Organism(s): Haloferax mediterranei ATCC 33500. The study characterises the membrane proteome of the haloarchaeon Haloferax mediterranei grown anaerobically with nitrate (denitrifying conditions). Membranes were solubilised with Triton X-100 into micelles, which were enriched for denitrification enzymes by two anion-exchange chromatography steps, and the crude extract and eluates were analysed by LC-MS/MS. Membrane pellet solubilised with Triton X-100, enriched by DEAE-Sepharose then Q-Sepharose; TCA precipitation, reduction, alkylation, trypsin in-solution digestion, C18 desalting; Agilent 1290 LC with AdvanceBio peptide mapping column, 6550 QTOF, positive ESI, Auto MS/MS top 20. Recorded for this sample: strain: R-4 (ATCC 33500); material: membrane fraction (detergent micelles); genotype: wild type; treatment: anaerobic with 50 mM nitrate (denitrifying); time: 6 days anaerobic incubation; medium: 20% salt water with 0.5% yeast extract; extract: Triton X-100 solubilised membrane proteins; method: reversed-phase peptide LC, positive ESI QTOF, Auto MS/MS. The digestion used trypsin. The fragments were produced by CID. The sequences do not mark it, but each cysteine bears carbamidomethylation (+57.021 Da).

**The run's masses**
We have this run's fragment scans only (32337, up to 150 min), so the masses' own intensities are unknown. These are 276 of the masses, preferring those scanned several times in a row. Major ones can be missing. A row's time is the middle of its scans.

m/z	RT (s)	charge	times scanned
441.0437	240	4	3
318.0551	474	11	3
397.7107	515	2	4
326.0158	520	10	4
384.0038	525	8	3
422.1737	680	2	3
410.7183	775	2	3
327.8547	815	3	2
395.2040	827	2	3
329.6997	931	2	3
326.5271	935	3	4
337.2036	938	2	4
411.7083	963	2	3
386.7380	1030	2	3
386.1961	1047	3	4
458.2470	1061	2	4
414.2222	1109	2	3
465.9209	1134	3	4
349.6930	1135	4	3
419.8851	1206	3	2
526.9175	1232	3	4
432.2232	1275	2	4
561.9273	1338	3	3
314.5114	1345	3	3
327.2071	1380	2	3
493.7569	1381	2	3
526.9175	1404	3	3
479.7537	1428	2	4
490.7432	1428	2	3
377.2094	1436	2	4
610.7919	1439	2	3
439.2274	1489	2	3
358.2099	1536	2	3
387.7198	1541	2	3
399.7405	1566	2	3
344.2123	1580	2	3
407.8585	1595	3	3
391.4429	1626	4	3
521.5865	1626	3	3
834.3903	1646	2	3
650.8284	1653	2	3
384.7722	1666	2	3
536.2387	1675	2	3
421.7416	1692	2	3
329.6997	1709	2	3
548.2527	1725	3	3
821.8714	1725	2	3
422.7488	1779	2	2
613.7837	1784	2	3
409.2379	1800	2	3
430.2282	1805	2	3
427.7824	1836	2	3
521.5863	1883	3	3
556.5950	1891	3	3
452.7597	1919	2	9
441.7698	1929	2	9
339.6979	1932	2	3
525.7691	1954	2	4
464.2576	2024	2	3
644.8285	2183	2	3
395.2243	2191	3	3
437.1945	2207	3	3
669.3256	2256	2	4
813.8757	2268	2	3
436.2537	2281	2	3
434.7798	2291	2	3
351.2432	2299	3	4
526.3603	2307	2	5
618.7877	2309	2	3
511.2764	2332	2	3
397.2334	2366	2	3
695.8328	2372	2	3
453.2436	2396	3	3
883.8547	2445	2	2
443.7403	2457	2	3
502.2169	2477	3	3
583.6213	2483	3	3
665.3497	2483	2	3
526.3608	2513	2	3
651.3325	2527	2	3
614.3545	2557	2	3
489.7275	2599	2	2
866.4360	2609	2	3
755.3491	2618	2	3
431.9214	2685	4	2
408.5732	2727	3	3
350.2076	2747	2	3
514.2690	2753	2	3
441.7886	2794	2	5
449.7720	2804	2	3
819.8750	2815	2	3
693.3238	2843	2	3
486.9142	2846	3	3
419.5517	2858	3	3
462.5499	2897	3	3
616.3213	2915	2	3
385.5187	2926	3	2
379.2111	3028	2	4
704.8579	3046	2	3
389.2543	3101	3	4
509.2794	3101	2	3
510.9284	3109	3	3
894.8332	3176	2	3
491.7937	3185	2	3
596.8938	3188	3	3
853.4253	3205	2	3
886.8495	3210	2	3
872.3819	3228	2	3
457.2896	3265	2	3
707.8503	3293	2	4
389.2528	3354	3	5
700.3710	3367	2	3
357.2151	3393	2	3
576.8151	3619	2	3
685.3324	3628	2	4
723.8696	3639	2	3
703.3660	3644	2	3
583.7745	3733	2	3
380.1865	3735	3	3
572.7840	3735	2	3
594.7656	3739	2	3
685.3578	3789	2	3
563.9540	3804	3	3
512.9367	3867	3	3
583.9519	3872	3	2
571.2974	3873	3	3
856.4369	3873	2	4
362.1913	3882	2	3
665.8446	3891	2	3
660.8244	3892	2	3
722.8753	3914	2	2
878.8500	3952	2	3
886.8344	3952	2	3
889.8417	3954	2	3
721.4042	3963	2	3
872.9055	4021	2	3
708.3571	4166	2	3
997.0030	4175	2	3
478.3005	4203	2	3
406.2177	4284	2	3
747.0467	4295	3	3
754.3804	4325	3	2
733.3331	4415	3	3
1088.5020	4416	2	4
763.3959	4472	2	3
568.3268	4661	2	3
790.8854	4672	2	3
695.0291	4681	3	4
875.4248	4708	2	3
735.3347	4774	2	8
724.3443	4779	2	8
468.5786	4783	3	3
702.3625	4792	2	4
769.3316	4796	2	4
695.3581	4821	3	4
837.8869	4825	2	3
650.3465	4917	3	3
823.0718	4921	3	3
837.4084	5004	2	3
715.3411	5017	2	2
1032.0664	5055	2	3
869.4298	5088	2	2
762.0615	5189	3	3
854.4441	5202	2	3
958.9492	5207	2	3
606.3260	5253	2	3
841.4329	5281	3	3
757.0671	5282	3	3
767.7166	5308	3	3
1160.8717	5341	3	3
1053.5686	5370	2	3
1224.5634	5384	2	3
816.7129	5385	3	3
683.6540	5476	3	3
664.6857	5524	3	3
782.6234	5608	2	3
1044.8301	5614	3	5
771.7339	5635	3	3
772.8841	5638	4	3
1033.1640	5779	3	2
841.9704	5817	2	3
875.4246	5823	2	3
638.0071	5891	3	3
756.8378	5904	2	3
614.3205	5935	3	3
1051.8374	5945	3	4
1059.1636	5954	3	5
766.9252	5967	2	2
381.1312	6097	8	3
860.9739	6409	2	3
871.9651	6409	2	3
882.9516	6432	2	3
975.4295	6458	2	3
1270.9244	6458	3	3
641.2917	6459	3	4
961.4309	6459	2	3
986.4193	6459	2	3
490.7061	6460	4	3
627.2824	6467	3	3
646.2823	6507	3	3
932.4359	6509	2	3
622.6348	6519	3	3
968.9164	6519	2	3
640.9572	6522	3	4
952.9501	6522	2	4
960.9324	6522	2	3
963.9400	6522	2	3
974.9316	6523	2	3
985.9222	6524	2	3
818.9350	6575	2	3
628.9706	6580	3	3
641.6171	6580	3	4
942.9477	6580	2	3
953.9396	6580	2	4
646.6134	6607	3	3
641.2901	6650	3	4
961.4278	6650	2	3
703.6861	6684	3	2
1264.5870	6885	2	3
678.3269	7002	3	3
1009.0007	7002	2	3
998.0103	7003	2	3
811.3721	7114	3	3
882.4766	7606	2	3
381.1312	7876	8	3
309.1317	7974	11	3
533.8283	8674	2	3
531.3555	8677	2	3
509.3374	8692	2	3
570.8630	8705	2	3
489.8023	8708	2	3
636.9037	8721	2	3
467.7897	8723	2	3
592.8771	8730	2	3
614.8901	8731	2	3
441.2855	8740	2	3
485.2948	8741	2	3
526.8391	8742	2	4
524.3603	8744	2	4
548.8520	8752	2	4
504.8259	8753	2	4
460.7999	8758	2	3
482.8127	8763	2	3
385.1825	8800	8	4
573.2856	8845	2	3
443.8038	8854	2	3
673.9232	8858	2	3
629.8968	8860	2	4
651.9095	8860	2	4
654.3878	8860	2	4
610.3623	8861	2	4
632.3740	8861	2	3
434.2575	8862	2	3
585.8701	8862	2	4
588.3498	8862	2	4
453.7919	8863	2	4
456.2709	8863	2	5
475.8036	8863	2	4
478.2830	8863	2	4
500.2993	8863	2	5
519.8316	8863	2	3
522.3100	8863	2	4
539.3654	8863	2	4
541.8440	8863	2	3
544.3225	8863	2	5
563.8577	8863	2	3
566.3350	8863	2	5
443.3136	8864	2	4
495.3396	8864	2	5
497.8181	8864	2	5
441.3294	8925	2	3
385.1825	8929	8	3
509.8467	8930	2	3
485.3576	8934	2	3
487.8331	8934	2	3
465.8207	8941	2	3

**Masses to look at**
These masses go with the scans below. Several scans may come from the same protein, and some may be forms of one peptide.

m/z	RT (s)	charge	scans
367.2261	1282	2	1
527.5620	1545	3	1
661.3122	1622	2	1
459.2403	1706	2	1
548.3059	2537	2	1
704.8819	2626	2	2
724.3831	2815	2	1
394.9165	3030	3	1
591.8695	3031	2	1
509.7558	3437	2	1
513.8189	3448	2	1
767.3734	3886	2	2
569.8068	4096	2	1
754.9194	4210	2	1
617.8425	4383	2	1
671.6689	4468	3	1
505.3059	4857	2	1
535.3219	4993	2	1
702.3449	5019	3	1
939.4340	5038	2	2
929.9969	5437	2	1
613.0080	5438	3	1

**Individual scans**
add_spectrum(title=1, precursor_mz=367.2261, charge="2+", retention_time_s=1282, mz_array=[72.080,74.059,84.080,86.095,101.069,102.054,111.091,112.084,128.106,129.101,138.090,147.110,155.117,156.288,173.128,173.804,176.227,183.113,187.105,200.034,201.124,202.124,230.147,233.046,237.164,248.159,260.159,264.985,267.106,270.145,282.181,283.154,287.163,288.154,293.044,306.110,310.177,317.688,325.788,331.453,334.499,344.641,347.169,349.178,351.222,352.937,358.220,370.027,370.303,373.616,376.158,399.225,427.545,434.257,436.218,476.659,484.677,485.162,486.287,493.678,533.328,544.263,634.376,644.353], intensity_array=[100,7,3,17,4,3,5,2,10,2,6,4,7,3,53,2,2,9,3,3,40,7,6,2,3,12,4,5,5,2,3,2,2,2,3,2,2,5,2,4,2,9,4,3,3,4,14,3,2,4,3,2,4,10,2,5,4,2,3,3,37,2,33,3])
First choice: VTVSVTK - speculative, 35%
Identified fragments: y2 = 248.159 | y4 = 434.257 | y5 = 533.328 | y6 = 634.376 | y6++ = 317.688 | b2 = 201.124 | b5 = 486.287 | y1-H2O = 129.101 | y2-H2O = 230.147 | b2-H2O = 183.113 | b3-H2O = 282.181 | a2 = 173.128 | parent-H2O++ = 358.220 | VS internal = 187.105 | TVS-H2O internal = 270.145 | TVS internal = 288.154 | imm(V) = 72.080 | imm(T) = 74.059 | imm(K-NH3) = 84.080

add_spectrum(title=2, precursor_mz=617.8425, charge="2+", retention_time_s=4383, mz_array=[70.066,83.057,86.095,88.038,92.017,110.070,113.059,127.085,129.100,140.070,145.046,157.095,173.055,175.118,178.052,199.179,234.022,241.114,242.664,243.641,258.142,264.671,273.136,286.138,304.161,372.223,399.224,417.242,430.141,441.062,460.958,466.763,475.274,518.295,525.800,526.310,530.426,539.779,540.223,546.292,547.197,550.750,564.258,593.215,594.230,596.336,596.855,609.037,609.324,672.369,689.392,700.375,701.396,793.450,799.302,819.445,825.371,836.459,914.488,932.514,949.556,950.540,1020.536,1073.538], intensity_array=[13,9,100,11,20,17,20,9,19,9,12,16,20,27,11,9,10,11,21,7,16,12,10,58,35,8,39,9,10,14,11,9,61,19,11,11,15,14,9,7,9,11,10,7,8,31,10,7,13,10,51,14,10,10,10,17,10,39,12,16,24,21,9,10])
First choice: DGILFK[Carbamyl]TIER - good, 90%
Identified fragments: y1 = 175.118 | y2 = 304.161 | y3 = 417.242 | y4 = 518.295 | y5 = 689.392 | y6 = 836.459 | y7 = 949.556 | y7++ = 475.274 | b2 = 173.055 | b3 = 286.138 | b4 = 399.224 | b5 = 546.292 | y5-NH3 = 672.369 | y6-NH3 = 819.445 | y7-NH3 = 932.514 | y7-NH3++ = 466.763 | b6-NH3 = 700.375 | b8-NH3 = 914.488 | a1 = 88.038 | a3 = 258.142 | parent-NH3++ = 609.324 | imm(L/I) = 86.095

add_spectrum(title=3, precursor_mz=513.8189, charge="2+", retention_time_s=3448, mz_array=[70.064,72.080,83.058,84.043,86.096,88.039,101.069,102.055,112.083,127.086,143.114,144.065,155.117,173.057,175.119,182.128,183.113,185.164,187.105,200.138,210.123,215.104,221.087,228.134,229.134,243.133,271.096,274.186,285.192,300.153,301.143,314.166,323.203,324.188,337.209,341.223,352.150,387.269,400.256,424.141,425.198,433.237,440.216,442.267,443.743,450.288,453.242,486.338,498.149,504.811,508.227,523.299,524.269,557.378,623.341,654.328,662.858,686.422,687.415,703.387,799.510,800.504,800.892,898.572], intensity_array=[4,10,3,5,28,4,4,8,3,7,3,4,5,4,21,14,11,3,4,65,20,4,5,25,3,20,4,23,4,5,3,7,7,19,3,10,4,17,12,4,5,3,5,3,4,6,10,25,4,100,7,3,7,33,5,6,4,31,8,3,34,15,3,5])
First choice: QVLEAVIVR - firm, 99%
Identified fragments: y1 = 175.119 | y2 = 274.186 | y3 = 387.269 | y4 = 486.338 | y5 = 557.378 | y6 = 686.422 | y7 = 799.510 | y7++ = 400.256 | y8 = 898.572 | b2 = 228.134 | b3 = 341.223 | b2-H2O = 210.123 | b3-H2O = 323.203 | b3-NH3 = 324.188 | b4-NH3 = 453.242 | b5-NH3 = 524.269 | b6-NH3 = 623.341 | a2 = 200.138 | parent-H2O++ = 504.811 | LE internal = 243.133 | EAV internal = 300.153 | imm(V) = 72.080 | imm(L/I) = 86.096 | imm(E) = 102.055

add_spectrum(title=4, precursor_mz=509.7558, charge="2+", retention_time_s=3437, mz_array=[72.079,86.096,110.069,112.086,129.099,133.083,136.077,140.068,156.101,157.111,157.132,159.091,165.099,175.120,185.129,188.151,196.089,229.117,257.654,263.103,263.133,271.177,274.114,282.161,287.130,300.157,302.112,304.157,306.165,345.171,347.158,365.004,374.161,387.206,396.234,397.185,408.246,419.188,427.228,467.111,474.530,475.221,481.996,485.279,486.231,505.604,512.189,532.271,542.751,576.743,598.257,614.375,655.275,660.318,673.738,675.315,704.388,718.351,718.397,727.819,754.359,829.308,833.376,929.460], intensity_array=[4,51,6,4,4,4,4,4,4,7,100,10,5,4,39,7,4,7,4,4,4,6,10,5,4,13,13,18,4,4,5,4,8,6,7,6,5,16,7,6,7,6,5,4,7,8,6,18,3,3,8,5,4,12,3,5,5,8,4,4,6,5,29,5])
First choice: ALDWIDER picked at isotope +1 - firm, 99%
Identified fragments: y1 = 175.120 | y2 = 304.157 | y3 = 419.188 | y4 = 532.271 | y5 = 718.351 | y6 = 833.376 | b2 = 185.129 | b3 = 300.157 | b4 = 486.231 | y2-NH3 = 287.130 | a2 = 157.132 | LD internal = 229.117 | DW internal = 302.112 | imm(L/I) = 86.096 | imm(R-NH3) = 112.086 | imm(W) = 159.091

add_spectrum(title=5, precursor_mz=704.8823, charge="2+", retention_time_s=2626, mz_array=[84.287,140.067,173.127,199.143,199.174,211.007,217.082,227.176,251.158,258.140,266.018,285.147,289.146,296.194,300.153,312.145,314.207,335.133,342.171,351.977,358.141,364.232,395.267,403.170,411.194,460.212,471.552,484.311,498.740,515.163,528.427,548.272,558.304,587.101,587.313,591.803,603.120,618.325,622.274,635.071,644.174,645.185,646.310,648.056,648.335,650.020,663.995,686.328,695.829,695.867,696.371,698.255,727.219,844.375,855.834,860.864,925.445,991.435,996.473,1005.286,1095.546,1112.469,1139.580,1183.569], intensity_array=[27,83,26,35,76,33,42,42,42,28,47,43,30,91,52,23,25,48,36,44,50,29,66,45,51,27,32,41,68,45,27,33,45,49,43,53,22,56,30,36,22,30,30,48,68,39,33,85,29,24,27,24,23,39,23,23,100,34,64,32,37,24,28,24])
First choice: none found

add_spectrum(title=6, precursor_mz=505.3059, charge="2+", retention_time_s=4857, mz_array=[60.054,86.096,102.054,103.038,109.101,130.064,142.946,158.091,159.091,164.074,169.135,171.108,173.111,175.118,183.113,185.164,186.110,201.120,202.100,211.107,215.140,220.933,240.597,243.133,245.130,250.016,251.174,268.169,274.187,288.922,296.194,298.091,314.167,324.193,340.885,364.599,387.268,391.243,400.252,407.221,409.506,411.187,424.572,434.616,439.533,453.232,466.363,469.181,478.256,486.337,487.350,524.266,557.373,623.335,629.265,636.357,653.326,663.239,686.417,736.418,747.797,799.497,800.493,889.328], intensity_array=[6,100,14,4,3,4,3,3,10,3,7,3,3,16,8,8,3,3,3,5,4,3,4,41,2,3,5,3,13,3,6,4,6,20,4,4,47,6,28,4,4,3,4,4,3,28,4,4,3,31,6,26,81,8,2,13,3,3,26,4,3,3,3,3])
Against scan 3, this peptide measures about 17.03 Da lighter. The peaks in common include that scan's y1, y2, y3, y4, y5, y6, y7 and y7++. Shifted by that mass: scan 3's b2 to 211.107, b3 to 324.193.
First choice: [Gln->pyro-Glu]-QVLEAVIVR - firm, 99%
Identified fragments: y1 = 175.118 | y2 = 274.187 | y3 = 387.268 | y4 = 486.337 | y5 = 557.373 | y6 = 686.417 | y7 = 799.497 | y7++ = 400.252 | b2 = 211.107 | b3 = 324.193 | b4 = 453.232 | b5 = 524.266 | b6 = 623.335 | b7 = 736.418 | y1-NH3 = 158.091 | y7-H2O++ = 391.243 | a2 = 183.113 | a3 = 296.194 | LE-CO internal = 215.140 | LE internal = 243.133 | LEA internal = 314.167 | imm(L/I) = 86.096 | imm(E) = 102.054

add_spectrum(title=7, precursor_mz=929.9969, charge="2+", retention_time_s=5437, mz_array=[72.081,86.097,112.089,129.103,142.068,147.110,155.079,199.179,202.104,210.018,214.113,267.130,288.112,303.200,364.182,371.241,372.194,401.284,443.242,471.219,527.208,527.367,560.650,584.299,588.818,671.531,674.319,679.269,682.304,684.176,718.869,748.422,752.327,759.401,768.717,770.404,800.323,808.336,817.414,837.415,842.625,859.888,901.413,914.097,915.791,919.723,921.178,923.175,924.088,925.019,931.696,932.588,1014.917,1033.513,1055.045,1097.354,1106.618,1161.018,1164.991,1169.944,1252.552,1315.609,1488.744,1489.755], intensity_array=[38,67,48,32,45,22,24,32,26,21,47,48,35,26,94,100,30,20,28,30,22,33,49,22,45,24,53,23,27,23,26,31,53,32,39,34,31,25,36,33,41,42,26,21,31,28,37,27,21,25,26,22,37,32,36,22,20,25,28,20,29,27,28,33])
First choice: not identified

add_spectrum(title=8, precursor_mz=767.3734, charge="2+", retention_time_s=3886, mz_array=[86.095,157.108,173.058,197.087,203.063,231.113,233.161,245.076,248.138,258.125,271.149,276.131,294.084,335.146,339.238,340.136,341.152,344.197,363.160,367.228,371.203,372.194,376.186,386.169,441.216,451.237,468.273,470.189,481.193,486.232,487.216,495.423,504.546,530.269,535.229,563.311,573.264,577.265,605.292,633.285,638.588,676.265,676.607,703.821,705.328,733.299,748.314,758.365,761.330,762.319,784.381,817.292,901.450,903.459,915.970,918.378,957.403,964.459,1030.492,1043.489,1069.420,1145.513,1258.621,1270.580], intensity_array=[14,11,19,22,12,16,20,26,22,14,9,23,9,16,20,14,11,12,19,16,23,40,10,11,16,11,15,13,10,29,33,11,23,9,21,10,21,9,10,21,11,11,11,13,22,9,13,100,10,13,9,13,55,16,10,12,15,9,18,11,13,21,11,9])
First choice: QFLDEPVGIAECR - firm, 99%
Identified fragments: y2 = 335.146 | y4 = 535.229 | y6 = 705.328 | y8 = 901.450 | y8++ = 451.237 | y9 = 1030.492 | y10 = 1145.513 | y10++ = 573.264 | y11 = 1258.621 | b2 = 276.131 | b5 = 633.285 | y1-H2O = 157.108 | b2-H2O = 258.125 | b3-H2O = 371.203 | b3-NH3 = 372.194 | b4-H2O = 486.232 | b4-NH3 = 487.216 | a2 = 248.138 | a5 = 605.292 | parent-H2O++ = 758.365 | DE internal = 245.076 | FLD internal = 376.186 | imm(L/I) = 86.095

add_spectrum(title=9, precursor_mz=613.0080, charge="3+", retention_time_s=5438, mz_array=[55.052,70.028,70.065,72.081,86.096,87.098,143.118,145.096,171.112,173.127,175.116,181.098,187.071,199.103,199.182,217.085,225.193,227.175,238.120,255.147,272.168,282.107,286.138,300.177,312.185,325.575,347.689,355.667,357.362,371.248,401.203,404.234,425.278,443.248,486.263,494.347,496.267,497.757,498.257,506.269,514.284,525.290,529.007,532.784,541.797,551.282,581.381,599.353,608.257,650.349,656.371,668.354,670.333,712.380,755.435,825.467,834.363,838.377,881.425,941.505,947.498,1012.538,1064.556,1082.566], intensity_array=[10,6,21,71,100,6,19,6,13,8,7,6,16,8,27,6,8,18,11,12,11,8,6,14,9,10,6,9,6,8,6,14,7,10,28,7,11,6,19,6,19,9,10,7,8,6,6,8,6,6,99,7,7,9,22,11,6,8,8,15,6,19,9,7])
First choice: LLDTAPTLADAVGLDVPR - firm, 99%
Identified fragments: y1 = 175.116 | y2 = 272.168 | y4 = 486.263 | y5 = 599.353 | y5++ = 300.177 | y6 = 656.371 | y7 = 755.435 | y9 = 941.505 | y10 = 1012.538 | b2 = 227.175 | b4 = 443.248 | b5 = 514.284 | b7 = 712.380 | b8 = 825.467 | b11 = 1082.566 | y2-NH3 = 255.147 | y10-NH3++ = 498.257 | b5-H2O = 496.267 | b11-H2O = 1064.556 | a2 = 199.182 | AV-CO internal = 143.118 | AV internal = 171.112 | AD internal = 187.071 | DAV internal = 286.138 | LDTA internal = 401.203 | imm(P) = 70.065 | imm(V) = 72.081 | imm(L/I) = 86.096

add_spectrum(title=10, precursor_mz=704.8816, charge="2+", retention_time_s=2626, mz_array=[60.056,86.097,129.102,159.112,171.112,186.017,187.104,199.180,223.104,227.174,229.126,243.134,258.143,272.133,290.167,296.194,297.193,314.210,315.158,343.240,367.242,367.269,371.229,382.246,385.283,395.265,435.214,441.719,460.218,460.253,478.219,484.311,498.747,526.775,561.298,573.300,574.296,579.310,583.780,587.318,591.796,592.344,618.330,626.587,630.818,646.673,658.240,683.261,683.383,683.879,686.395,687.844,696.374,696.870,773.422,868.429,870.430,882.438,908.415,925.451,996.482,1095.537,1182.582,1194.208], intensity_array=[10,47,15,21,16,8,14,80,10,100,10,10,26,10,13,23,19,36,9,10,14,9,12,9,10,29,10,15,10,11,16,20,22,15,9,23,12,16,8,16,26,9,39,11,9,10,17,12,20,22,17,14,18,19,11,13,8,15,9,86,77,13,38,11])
First choice: IISVAGYSGTK[Carbamyl]NR - good, 85%
Identified fragments: y5 = 618.330 | y7 = 868.429 | y8 = 925.451 | y9 = 996.482 | y9++ = 498.747 | y10 = 1095.537 | y11 = 1182.582 | y11++ = 591.796 | b2 = 227.174 | b3 = 314.210 | b5 = 484.311 | y2-NH3 = 272.133 | y8-NH3 = 908.415 | b3-H2O = 296.194 | b4-H2O = 395.265 | b7-H2O = 686.395 | b8-H2O = 773.422 | a2 = 199.180 | parent-NH3++ = 696.374 | VA internal = 171.112 | SVA internal = 258.143 | ISVA internal = 371.229 | imm(L/I) = 86.097 | parent-NH3++ isotope = 696.870

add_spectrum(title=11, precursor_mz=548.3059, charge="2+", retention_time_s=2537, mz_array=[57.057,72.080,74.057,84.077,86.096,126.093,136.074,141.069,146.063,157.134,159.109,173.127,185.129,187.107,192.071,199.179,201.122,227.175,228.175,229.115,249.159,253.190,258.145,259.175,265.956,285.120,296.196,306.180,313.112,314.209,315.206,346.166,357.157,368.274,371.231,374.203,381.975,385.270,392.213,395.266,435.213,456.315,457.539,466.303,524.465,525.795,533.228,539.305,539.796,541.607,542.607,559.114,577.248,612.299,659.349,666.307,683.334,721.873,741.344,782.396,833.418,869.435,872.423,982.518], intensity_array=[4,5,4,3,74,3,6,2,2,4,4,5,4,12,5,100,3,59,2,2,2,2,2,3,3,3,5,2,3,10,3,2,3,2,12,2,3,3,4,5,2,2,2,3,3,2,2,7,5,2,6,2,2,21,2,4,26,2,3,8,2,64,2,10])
Compared with scan 10, this peptide measures about 313.15 Da lighter. Shared peaks include that scan's b2 and b3. Shifted by that mass: scan 10's y8 to 612.299 (y6 here), y9 to 683.334 (y7 here), y10 to 782.396 (y8 here), y11 to 869.435 (y9 here).
First choice: IISVAGYSGTK - firm, 99%
Identified fragments: y4 = 392.213 | y6 = 612.299 | y7 = 683.334 | y8 = 782.396 | y9 = 869.435 | y10 = 982.518 | b2 = 227.175 | b3 = 314.209 | y4-H2O = 374.203 | y7-NH3 = 666.307 | b3-H2O = 296.196 | b4-H2O = 395.266 | b5-H2O = 466.303 | a2 = 199.179 | parent-NH3++ = 539.796 | IS-CO internal = 173.127 | SV internal = 187.107 | IS internal = 201.122 | SVA internal = 258.145 | ISVA internal = 371.231 | imm(V) = 72.080 | imm(L/I) = 86.096 | imm(Y) = 136.074

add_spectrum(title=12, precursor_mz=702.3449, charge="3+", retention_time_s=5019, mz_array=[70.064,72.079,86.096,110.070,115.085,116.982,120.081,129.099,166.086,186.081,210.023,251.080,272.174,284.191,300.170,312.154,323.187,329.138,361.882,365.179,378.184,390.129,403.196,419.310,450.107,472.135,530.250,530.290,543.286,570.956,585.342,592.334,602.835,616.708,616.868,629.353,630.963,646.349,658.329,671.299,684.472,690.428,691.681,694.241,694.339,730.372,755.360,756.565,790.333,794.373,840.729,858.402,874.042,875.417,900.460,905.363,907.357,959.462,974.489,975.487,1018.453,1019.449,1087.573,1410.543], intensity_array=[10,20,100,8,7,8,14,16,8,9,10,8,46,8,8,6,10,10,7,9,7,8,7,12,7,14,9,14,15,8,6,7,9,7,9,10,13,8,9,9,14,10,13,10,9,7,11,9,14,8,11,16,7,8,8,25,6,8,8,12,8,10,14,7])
First choice: VKFEDNAAVIIDEMEEPR - good, 90%
Identified fragments: y2 = 272.174 | y4 = 530.250 | y6 = 790.333 | y7 = 905.363 | y8 = 1018.453 | b8 = 875.417 | b9 = 974.489 | b10 = 1087.573 | b8-NH3 = 858.402 | EME internal = 390.129 | imm(P) = 70.064 | imm(V) = 72.079 | imm(L/I) = 86.096 | imm(F) = 120.081 | y8 isotope = 1019.449

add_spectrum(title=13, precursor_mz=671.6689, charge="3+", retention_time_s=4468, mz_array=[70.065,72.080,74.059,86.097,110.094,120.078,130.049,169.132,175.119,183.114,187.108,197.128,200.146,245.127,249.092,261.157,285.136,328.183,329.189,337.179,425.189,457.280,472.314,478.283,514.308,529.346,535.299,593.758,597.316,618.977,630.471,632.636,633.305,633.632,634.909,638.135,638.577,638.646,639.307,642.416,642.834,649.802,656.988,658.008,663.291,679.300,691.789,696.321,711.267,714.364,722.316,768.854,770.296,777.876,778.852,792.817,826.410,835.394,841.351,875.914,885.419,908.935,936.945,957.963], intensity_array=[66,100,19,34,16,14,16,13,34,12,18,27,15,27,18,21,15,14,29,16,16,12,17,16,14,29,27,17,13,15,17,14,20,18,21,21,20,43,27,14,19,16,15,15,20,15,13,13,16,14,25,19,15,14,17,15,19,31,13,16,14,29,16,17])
First choice: VPFLLSGTDETGTVDGQVR + a sodium ion in place of a proton (+21.982 Da) (site open) - speculative, 25%
Identified fragments: y1 = 175.119 | y6++ = 337.179 | y14++ = 722.316 | y15++ = 778.852 | y16++ = 835.394 | y17++ = 908.935 | y18+++ = 638.646 | b2 = 197.128 | b4 = 457.280 | y6-H2O++ = 328.183 | y16-H2O++ = 826.410 | a2 = 169.132 | imm(P) = 70.065 | imm(V) = 72.080 | imm(T) = 74.059 | imm(L/I) = 86.097 | imm(F) = 120.078

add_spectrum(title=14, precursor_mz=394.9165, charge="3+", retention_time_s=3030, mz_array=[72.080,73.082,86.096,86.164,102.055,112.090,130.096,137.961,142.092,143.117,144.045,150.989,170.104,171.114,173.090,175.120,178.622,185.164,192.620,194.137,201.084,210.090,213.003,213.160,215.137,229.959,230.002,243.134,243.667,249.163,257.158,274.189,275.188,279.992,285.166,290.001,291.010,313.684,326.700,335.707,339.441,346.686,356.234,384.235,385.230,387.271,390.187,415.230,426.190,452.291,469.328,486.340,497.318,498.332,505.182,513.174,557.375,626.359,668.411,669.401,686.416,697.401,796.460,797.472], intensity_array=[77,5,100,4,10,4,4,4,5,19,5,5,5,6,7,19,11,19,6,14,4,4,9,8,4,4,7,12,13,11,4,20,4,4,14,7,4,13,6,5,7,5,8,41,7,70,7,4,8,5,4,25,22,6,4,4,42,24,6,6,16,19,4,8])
Against scan 3, the neutral mass is about 156.10 Da heavier. Shared peaks include that scan's y1, y2, y3, y4, y5 and y6. Moved by the same mass: scan 3's b2 to 384.235 (b3 here), b3 to 497.318 (b4 here).
First choice: RQVLEAVIVR - firm, 99%
Identified fragments: y1 = 175.120 | y2 = 274.189 | y3 = 387.271 | y3++ = 194.137 | y4 = 486.340 | y5 = 557.375 | y6 = 686.416 | b2 = 285.166 | b3 = 384.235 | b3++ = 192.620 | b4 = 497.318 | b4++ = 249.163 | b5 = 626.359 | b5++ = 313.684 | b6 = 697.401 | b7 = 796.460 | y2-NH3 = 257.158 | y6-H2O = 668.411 | y6-NH3 = 669.401 | a3 = 356.234 | AV-CO internal = 143.117 | AV internal = 171.114 | VL-CO internal = 185.164 | VL internal = 213.160 | LE-CO internal = 215.137 | LE internal = 243.134 | imm(V) = 72.080 | imm(L/I) = 86.096 | imm(E) = 102.055

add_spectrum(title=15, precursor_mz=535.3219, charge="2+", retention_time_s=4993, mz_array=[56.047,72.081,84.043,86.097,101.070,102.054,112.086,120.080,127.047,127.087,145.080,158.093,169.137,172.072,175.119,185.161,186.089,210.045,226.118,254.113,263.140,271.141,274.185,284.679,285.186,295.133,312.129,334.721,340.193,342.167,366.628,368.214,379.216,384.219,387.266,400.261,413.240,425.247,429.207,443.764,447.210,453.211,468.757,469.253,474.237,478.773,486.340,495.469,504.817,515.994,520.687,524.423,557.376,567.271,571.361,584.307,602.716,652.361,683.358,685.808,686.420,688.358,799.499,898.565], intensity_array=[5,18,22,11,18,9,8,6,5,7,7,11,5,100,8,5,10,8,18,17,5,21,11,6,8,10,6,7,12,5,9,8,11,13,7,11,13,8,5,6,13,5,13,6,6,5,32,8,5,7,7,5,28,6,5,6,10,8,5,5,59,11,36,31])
Relative to scan 3, the neutral mass is about 43.01 Da heavier. The peaks in common include scan 3's y2, y3, y4, y5, y6, y7, y7++ and y8. Moved by the same mass: that scan's b2 to 271.141, b3 to 384.219.
First choice: [Carbamyl]-QVLEAVIVR - good, 90%
Identified fragments: y1 = 175.119 | y2 = 274.185 | y3 = 387.266 | y4 = 486.340 | y5 = 557.376 | y6 = 686.420 | y7 = 799.499 | y7++ = 400.261 | y8 = 898.565 | b1 = 172.072 | b2 = 271.141 | b3 = 384.219 | b5 = 584.307 | y1-NH3 = 158.093 | b2-NH3 = 254.113 | b5-NH3 = 567.271 | VLEA internal = 413.240 | imm(V) = 72.081 | imm(E-H2O) = 84.043 | imm(L/I) = 86.097 | imm(Q) = 101.070 | imm(E) = 102.054 | imm(R-NH3) = 112.086

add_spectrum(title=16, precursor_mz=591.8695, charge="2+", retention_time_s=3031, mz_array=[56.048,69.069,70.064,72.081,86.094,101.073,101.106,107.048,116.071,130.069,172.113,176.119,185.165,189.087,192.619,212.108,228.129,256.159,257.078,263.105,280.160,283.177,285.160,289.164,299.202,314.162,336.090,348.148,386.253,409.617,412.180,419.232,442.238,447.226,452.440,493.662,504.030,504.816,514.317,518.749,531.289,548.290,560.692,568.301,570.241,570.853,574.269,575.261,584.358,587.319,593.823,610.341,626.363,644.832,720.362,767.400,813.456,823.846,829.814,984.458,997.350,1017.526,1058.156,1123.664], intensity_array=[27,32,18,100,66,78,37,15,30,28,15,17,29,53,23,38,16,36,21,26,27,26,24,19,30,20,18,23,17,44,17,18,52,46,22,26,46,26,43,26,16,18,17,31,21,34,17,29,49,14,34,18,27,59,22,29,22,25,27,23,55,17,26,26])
First choice: RQVLEAVIVR - tentative, 60%
Identified fragments: b5 = 626.363 | b9++ = 504.816 | imm(V) = 72.081 | imm(L/I) = 86.094

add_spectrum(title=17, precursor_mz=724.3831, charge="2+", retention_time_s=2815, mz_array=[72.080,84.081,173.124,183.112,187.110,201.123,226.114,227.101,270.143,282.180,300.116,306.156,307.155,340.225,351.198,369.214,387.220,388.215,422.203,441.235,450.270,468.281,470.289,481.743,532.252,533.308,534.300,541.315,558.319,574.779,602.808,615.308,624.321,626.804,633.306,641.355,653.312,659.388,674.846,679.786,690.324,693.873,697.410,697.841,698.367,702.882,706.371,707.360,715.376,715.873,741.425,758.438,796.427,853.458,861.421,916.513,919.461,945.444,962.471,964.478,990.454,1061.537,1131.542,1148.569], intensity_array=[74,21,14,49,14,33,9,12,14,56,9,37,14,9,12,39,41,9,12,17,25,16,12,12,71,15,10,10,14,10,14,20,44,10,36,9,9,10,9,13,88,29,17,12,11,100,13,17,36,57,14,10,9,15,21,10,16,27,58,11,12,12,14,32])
First choice: VTVSVTK[Carbamyl]GTPEMR - good, 90%
Identified fragments: y2 = 306.156 | y4 = 532.252 | y5 = 633.306 | y6 = 690.324 | y7 = 861.421 | y8 = 962.471 | y8++ = 481.743 | y9 = 1061.537 | y10 = 1148.569 | y10++ = 574.779 | y11++ = 624.321 | y12++ = 674.846 | b2 = 201.123 | b4 = 387.220 | b7 = 758.438 | b9 = 916.513 | y7-H2O++ = 422.203 | y8-NH3 = 945.444 | y10-NH3 = 1131.542 | y11-H2O++ = 615.308 | b2-H2O = 183.112 | b3-H2O = 282.180 | b4-H2O = 369.214 | b5-H2O = 468.281 | parent-H2O++ = 715.376 | parent-NH3++ = 715.873 | PE internal = 227.101 | imm(V) = 72.080

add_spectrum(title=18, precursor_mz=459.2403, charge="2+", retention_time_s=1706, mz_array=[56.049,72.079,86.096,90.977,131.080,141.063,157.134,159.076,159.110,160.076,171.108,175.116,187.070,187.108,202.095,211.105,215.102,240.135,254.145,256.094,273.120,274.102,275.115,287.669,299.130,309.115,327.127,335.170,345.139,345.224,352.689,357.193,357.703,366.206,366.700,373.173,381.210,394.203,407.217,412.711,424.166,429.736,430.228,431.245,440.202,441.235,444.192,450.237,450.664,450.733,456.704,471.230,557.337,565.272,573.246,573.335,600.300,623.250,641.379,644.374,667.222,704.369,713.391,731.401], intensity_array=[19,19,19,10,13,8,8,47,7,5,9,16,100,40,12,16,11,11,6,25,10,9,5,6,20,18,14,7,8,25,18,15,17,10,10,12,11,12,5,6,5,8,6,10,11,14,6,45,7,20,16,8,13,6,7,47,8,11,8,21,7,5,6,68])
First choice: GESALDVAR - firm, 99%
Identified fragments: y1 = 175.116 | y3 = 345.224 | y5 = 573.335 | y6 = 644.374 | y7 = 731.401 | y7++ = 366.206 | b2 = 187.070 | b3 = 274.102 | b4 = 345.139 | b6 = 573.246 | y7-H2O = 713.391 | b3-H2O = 256.094 | b4-H2O = 327.127 | a2 = 159.076 | parent-H2O++ = 450.237 | parent-NH3++ = 450.733 | DV-CO internal = 187.108 | DV internal = 215.102 | imm(V) = 72.079 | imm(L/I) = 86.096

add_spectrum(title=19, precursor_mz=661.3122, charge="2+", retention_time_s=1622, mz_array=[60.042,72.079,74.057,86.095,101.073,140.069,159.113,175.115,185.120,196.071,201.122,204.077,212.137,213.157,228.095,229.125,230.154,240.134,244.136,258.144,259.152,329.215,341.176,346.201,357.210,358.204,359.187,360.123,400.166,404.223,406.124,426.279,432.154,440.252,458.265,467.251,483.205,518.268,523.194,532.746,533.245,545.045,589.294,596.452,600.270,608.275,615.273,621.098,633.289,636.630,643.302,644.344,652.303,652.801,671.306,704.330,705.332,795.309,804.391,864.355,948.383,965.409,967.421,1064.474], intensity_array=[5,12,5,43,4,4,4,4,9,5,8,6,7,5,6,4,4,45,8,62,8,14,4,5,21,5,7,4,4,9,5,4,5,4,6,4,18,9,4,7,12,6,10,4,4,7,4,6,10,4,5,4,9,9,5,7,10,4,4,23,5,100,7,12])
First choice: GSLVTCADNTGAR - firm, 99%
Identified fragments: y4 = 404.223 | y5 = 518.268 | y6 = 633.289 | y7 = 704.330 | y8 = 864.355 | y9 = 965.409 | y9++ = 483.205 | y10 = 1064.474 | y10++ = 532.746 | y11++ = 589.294 | b3 = 258.144 | b4 = 357.210 | b5 = 458.265 | y2-NH3 = 229.125 | y6-H2O = 615.273 | y9-NH3 = 948.383 | b3-H2O = 240.134 | b5-H2O = 440.252 | b6-H2O = 600.270 | b7-H2O = 671.306 | a3 = 230.154 | a4 = 329.215 | parent-H2O++ = 652.303 | parent-NH3++ = 652.801 | SL internal = 201.122 | LV internal = 213.157 | imm(V) = 72.079 | imm(L/I) = 86.095

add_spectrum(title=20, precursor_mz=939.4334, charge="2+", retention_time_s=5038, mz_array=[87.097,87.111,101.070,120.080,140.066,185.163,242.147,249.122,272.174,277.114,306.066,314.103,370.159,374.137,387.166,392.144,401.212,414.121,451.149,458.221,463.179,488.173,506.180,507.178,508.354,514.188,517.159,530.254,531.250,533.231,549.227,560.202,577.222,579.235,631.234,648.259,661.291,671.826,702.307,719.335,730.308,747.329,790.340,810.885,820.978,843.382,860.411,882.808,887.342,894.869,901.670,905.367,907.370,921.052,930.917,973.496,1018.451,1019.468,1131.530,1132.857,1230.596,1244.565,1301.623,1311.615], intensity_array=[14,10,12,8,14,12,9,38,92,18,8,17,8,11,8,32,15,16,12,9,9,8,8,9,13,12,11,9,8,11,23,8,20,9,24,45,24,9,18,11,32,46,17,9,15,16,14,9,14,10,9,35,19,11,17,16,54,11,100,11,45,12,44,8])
Against scan 12, the neutral mass is about 227.16 Da lighter. Shared peaks include scan 12's y2, y4, y6, y7 and y8. Shifted by that mass: that scan's b8 to 648.259 (b6 here), b9 to 747.329 (b7 here), b10 to 860.411 (b8 here).
First choice: FEDNAAVIIDEMEEPR - firm, 99%
Identified fragments: y2 = 272.174 | y3 = 401.212 | y4 = 530.254 | y5 = 661.291 | y6 = 790.340 | y7 = 905.367 | y8 = 1018.451 | y9 = 1131.530 | y10 = 1230.596 | y11 = 1301.623 | b2 = 277.114 | b3 = 392.144 | b4 = 506.180 | b5 = 577.222 | b6 = 648.259 | b7 = 747.329 | b8 = 860.411 | b9 = 973.496 | y7-H2O = 887.342 | b3-H2O = 374.137 | b4-H2O = 488.173 | b5-NH3 = 560.202 | b6-NH3 = 631.234 | b7-NH3 = 730.308 | b8-NH3 = 843.382 | a2 = 249.122 | a5 = 549.227 | a7 = 719.335 | parent-NH3++ = 930.917 | AAV internal = 242.147 | imm(F) = 120.080

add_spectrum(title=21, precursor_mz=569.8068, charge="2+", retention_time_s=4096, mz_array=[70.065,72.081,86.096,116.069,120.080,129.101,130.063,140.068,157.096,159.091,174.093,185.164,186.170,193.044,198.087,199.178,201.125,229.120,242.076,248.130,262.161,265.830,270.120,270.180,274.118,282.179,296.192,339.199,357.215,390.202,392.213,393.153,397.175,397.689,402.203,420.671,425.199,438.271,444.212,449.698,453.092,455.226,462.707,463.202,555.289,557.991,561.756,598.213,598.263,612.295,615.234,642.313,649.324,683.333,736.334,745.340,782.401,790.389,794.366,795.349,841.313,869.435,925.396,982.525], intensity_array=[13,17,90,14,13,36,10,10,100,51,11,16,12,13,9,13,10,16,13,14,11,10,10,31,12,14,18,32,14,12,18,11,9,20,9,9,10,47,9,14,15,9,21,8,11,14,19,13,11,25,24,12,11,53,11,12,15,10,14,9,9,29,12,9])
Compared with scan 11, the neutral mass is about 43.00 Da heavier. Recurring here: scan 11's y4, y6, y7, y8, y9 and y10. Shifted by that mass: scan 11's b2 to 270.180, b3 to 357.215.
First choice: [Carbamyl]-IISVAGYSGTK - good, 90%
Identified fragments: y4 = 392.213 | y6 = 612.295 | y7 = 683.333 | y8 = 782.401 | y9 = 869.435 | y10 = 982.525 | b1 = 157.096 | b2 = 270.180 | b3 = 357.215 | b3-H2O = 339.199 | b4-H2O = 438.271 | a1 = 129.101 | imm(V) = 72.081 | imm(L/I) = 86.096

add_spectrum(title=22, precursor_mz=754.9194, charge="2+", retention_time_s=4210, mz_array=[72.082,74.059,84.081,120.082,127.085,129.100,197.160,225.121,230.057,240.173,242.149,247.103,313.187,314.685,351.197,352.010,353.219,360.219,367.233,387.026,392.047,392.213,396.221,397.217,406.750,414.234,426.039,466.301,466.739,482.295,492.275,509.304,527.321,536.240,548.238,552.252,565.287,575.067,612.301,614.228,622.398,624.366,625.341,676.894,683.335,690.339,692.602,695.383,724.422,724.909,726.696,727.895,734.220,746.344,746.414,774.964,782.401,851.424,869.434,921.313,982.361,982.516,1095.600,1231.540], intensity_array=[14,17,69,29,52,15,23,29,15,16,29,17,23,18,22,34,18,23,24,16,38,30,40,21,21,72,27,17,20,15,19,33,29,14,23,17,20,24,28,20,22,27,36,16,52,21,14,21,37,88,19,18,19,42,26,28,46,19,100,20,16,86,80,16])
Against scan 21, the neutral mass is about 370.23 Da heavier. The peaks in common include that scan's y4, y6, y7, y8, y9 and y10. Shifted by that mass: that scan's b1 to 527.321 (b4 here).
First choice: ELK[Carbamyl]IISVAGYSGTK - good, 90%
Identified fragments: y4 = 392.213 | y6 = 612.301 | y7 = 683.335 | y8 = 782.401 | y9 = 869.434 | y10 = 982.516 | y11 = 1095.600 | b3 = 414.234 | b4 = 527.321 | y9-H2O = 851.424 | y12-NH3++ = 625.341 | b2-H2O = 225.121 | b3-H2O = 396.221 | b4-H2O = 509.304 | b5-H2O = 622.398 | parent-NH3++ = 746.414 | imm(V) = 72.082 | imm(T) = 74.059 | imm(K-NH3) = 84.081

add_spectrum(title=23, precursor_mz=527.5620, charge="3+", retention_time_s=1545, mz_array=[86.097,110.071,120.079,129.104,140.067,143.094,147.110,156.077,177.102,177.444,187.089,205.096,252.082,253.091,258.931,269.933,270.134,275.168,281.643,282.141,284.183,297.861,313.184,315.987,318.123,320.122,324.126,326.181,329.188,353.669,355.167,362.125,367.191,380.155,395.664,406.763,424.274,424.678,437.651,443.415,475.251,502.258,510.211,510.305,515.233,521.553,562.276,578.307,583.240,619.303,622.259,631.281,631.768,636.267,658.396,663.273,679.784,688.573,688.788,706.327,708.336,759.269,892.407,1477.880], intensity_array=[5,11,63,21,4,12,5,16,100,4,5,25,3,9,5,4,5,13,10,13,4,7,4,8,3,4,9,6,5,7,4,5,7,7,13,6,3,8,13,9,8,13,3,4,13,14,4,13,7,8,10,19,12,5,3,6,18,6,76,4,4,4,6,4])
First choice: GFDTMHDASGSAEAGK - firm, 99%
Identified fragments: y1 = 147.110 | y3 = 275.168 | y5 = 475.251 | y6 = 562.276 | y6++ = 281.643 | y7 = 619.303 | y8 = 706.327 | y8++ = 353.669 | y10 = 892.407 | y11++ = 515.233 | y13++ = 631.281 | y14++ = 688.788 | b2 = 205.096 | b3 = 320.122 | y13-H2O++ = 622.259 | y14-H2O++ = 679.784 | b2-H2O = 187.089 | a2 = 177.102 | parent-H2O+++ = 521.553 | HD internal = 253.091 | HDA internal = 324.126 | imm(H) = 110.071 | imm(F) = 120.079

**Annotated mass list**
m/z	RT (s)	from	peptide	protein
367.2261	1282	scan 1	VTVSVTK (only a guess)	rpl14P, if the peptide is right
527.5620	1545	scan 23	GFDTMHDASGSAEAGK	aslA
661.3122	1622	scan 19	GSLVTCADNTGAR	rpl14P
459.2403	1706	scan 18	GESALDVAR	aslA
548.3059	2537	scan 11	IISVAGYSGTK	rpl14P
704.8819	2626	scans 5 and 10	IISVAGYSGTK[Carbamyl]NR	rpl14P
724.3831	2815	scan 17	VTVSVTK[Carbamyl]GTPEMR	rpl14P
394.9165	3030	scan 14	RQVLEAVIVR	rpl14P
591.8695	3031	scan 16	RQVLEAVIVR (uncertain)	rpl14P, if the peptide is right
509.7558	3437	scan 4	ALDWIDER picked at isotope +1	aslA
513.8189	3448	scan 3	QVLEAVIVR	rpl14P
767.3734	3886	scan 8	QFLDEPVGIAECR	aslA
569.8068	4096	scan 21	[Carbamyl]-IISVAGYSGTK	rpl14P
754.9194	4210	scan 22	ELK[Carbamyl]IISVAGYSGTK	rpl14P
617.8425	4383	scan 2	DGILFK[Carbamyl]TIER	aslA
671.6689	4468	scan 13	VPFLLSGTDETGTVDGQVR with a sodium ion in place of a proton (+21.982 Da); the site is not settled (only a guess)	aslA, if the peptide is right
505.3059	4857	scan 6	[Gln->pyro-Glu]-QVLEAVIVR	rpl14P
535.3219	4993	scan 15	[Carbamyl]-QVLEAVIVR	rpl14P
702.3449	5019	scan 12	VKFEDNAAVIIDEMEEPR	rpl14P
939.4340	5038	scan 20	FEDNAAVIIDEMEEPR	rpl14P
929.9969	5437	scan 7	unassigned	-
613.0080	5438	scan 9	LLDTAPTLADAVGLDVPR	aslA

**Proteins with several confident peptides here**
- Scans 2, 4, 8, 9, 18 and 23: 6 peptides of Sulfatase-like protein (aslA, I3R4Y0). These scans cover residues 104-119, 131-140, 169-176, 204-216, 318-335 and 339-347 of its 454 residues. Scan 13 may belong here too.
- Scans 3, 6, 10, 11, 12, 14, 15, 17, 19, 20, 21 and 22: 9 peptides of Large ribosomal subunit protein uL14 (rpl14P, I3R7P9). These scans cover residues 15-43, 53-75 and 88-105 of its 132 residues. Scans 1 and 16 may belong here too.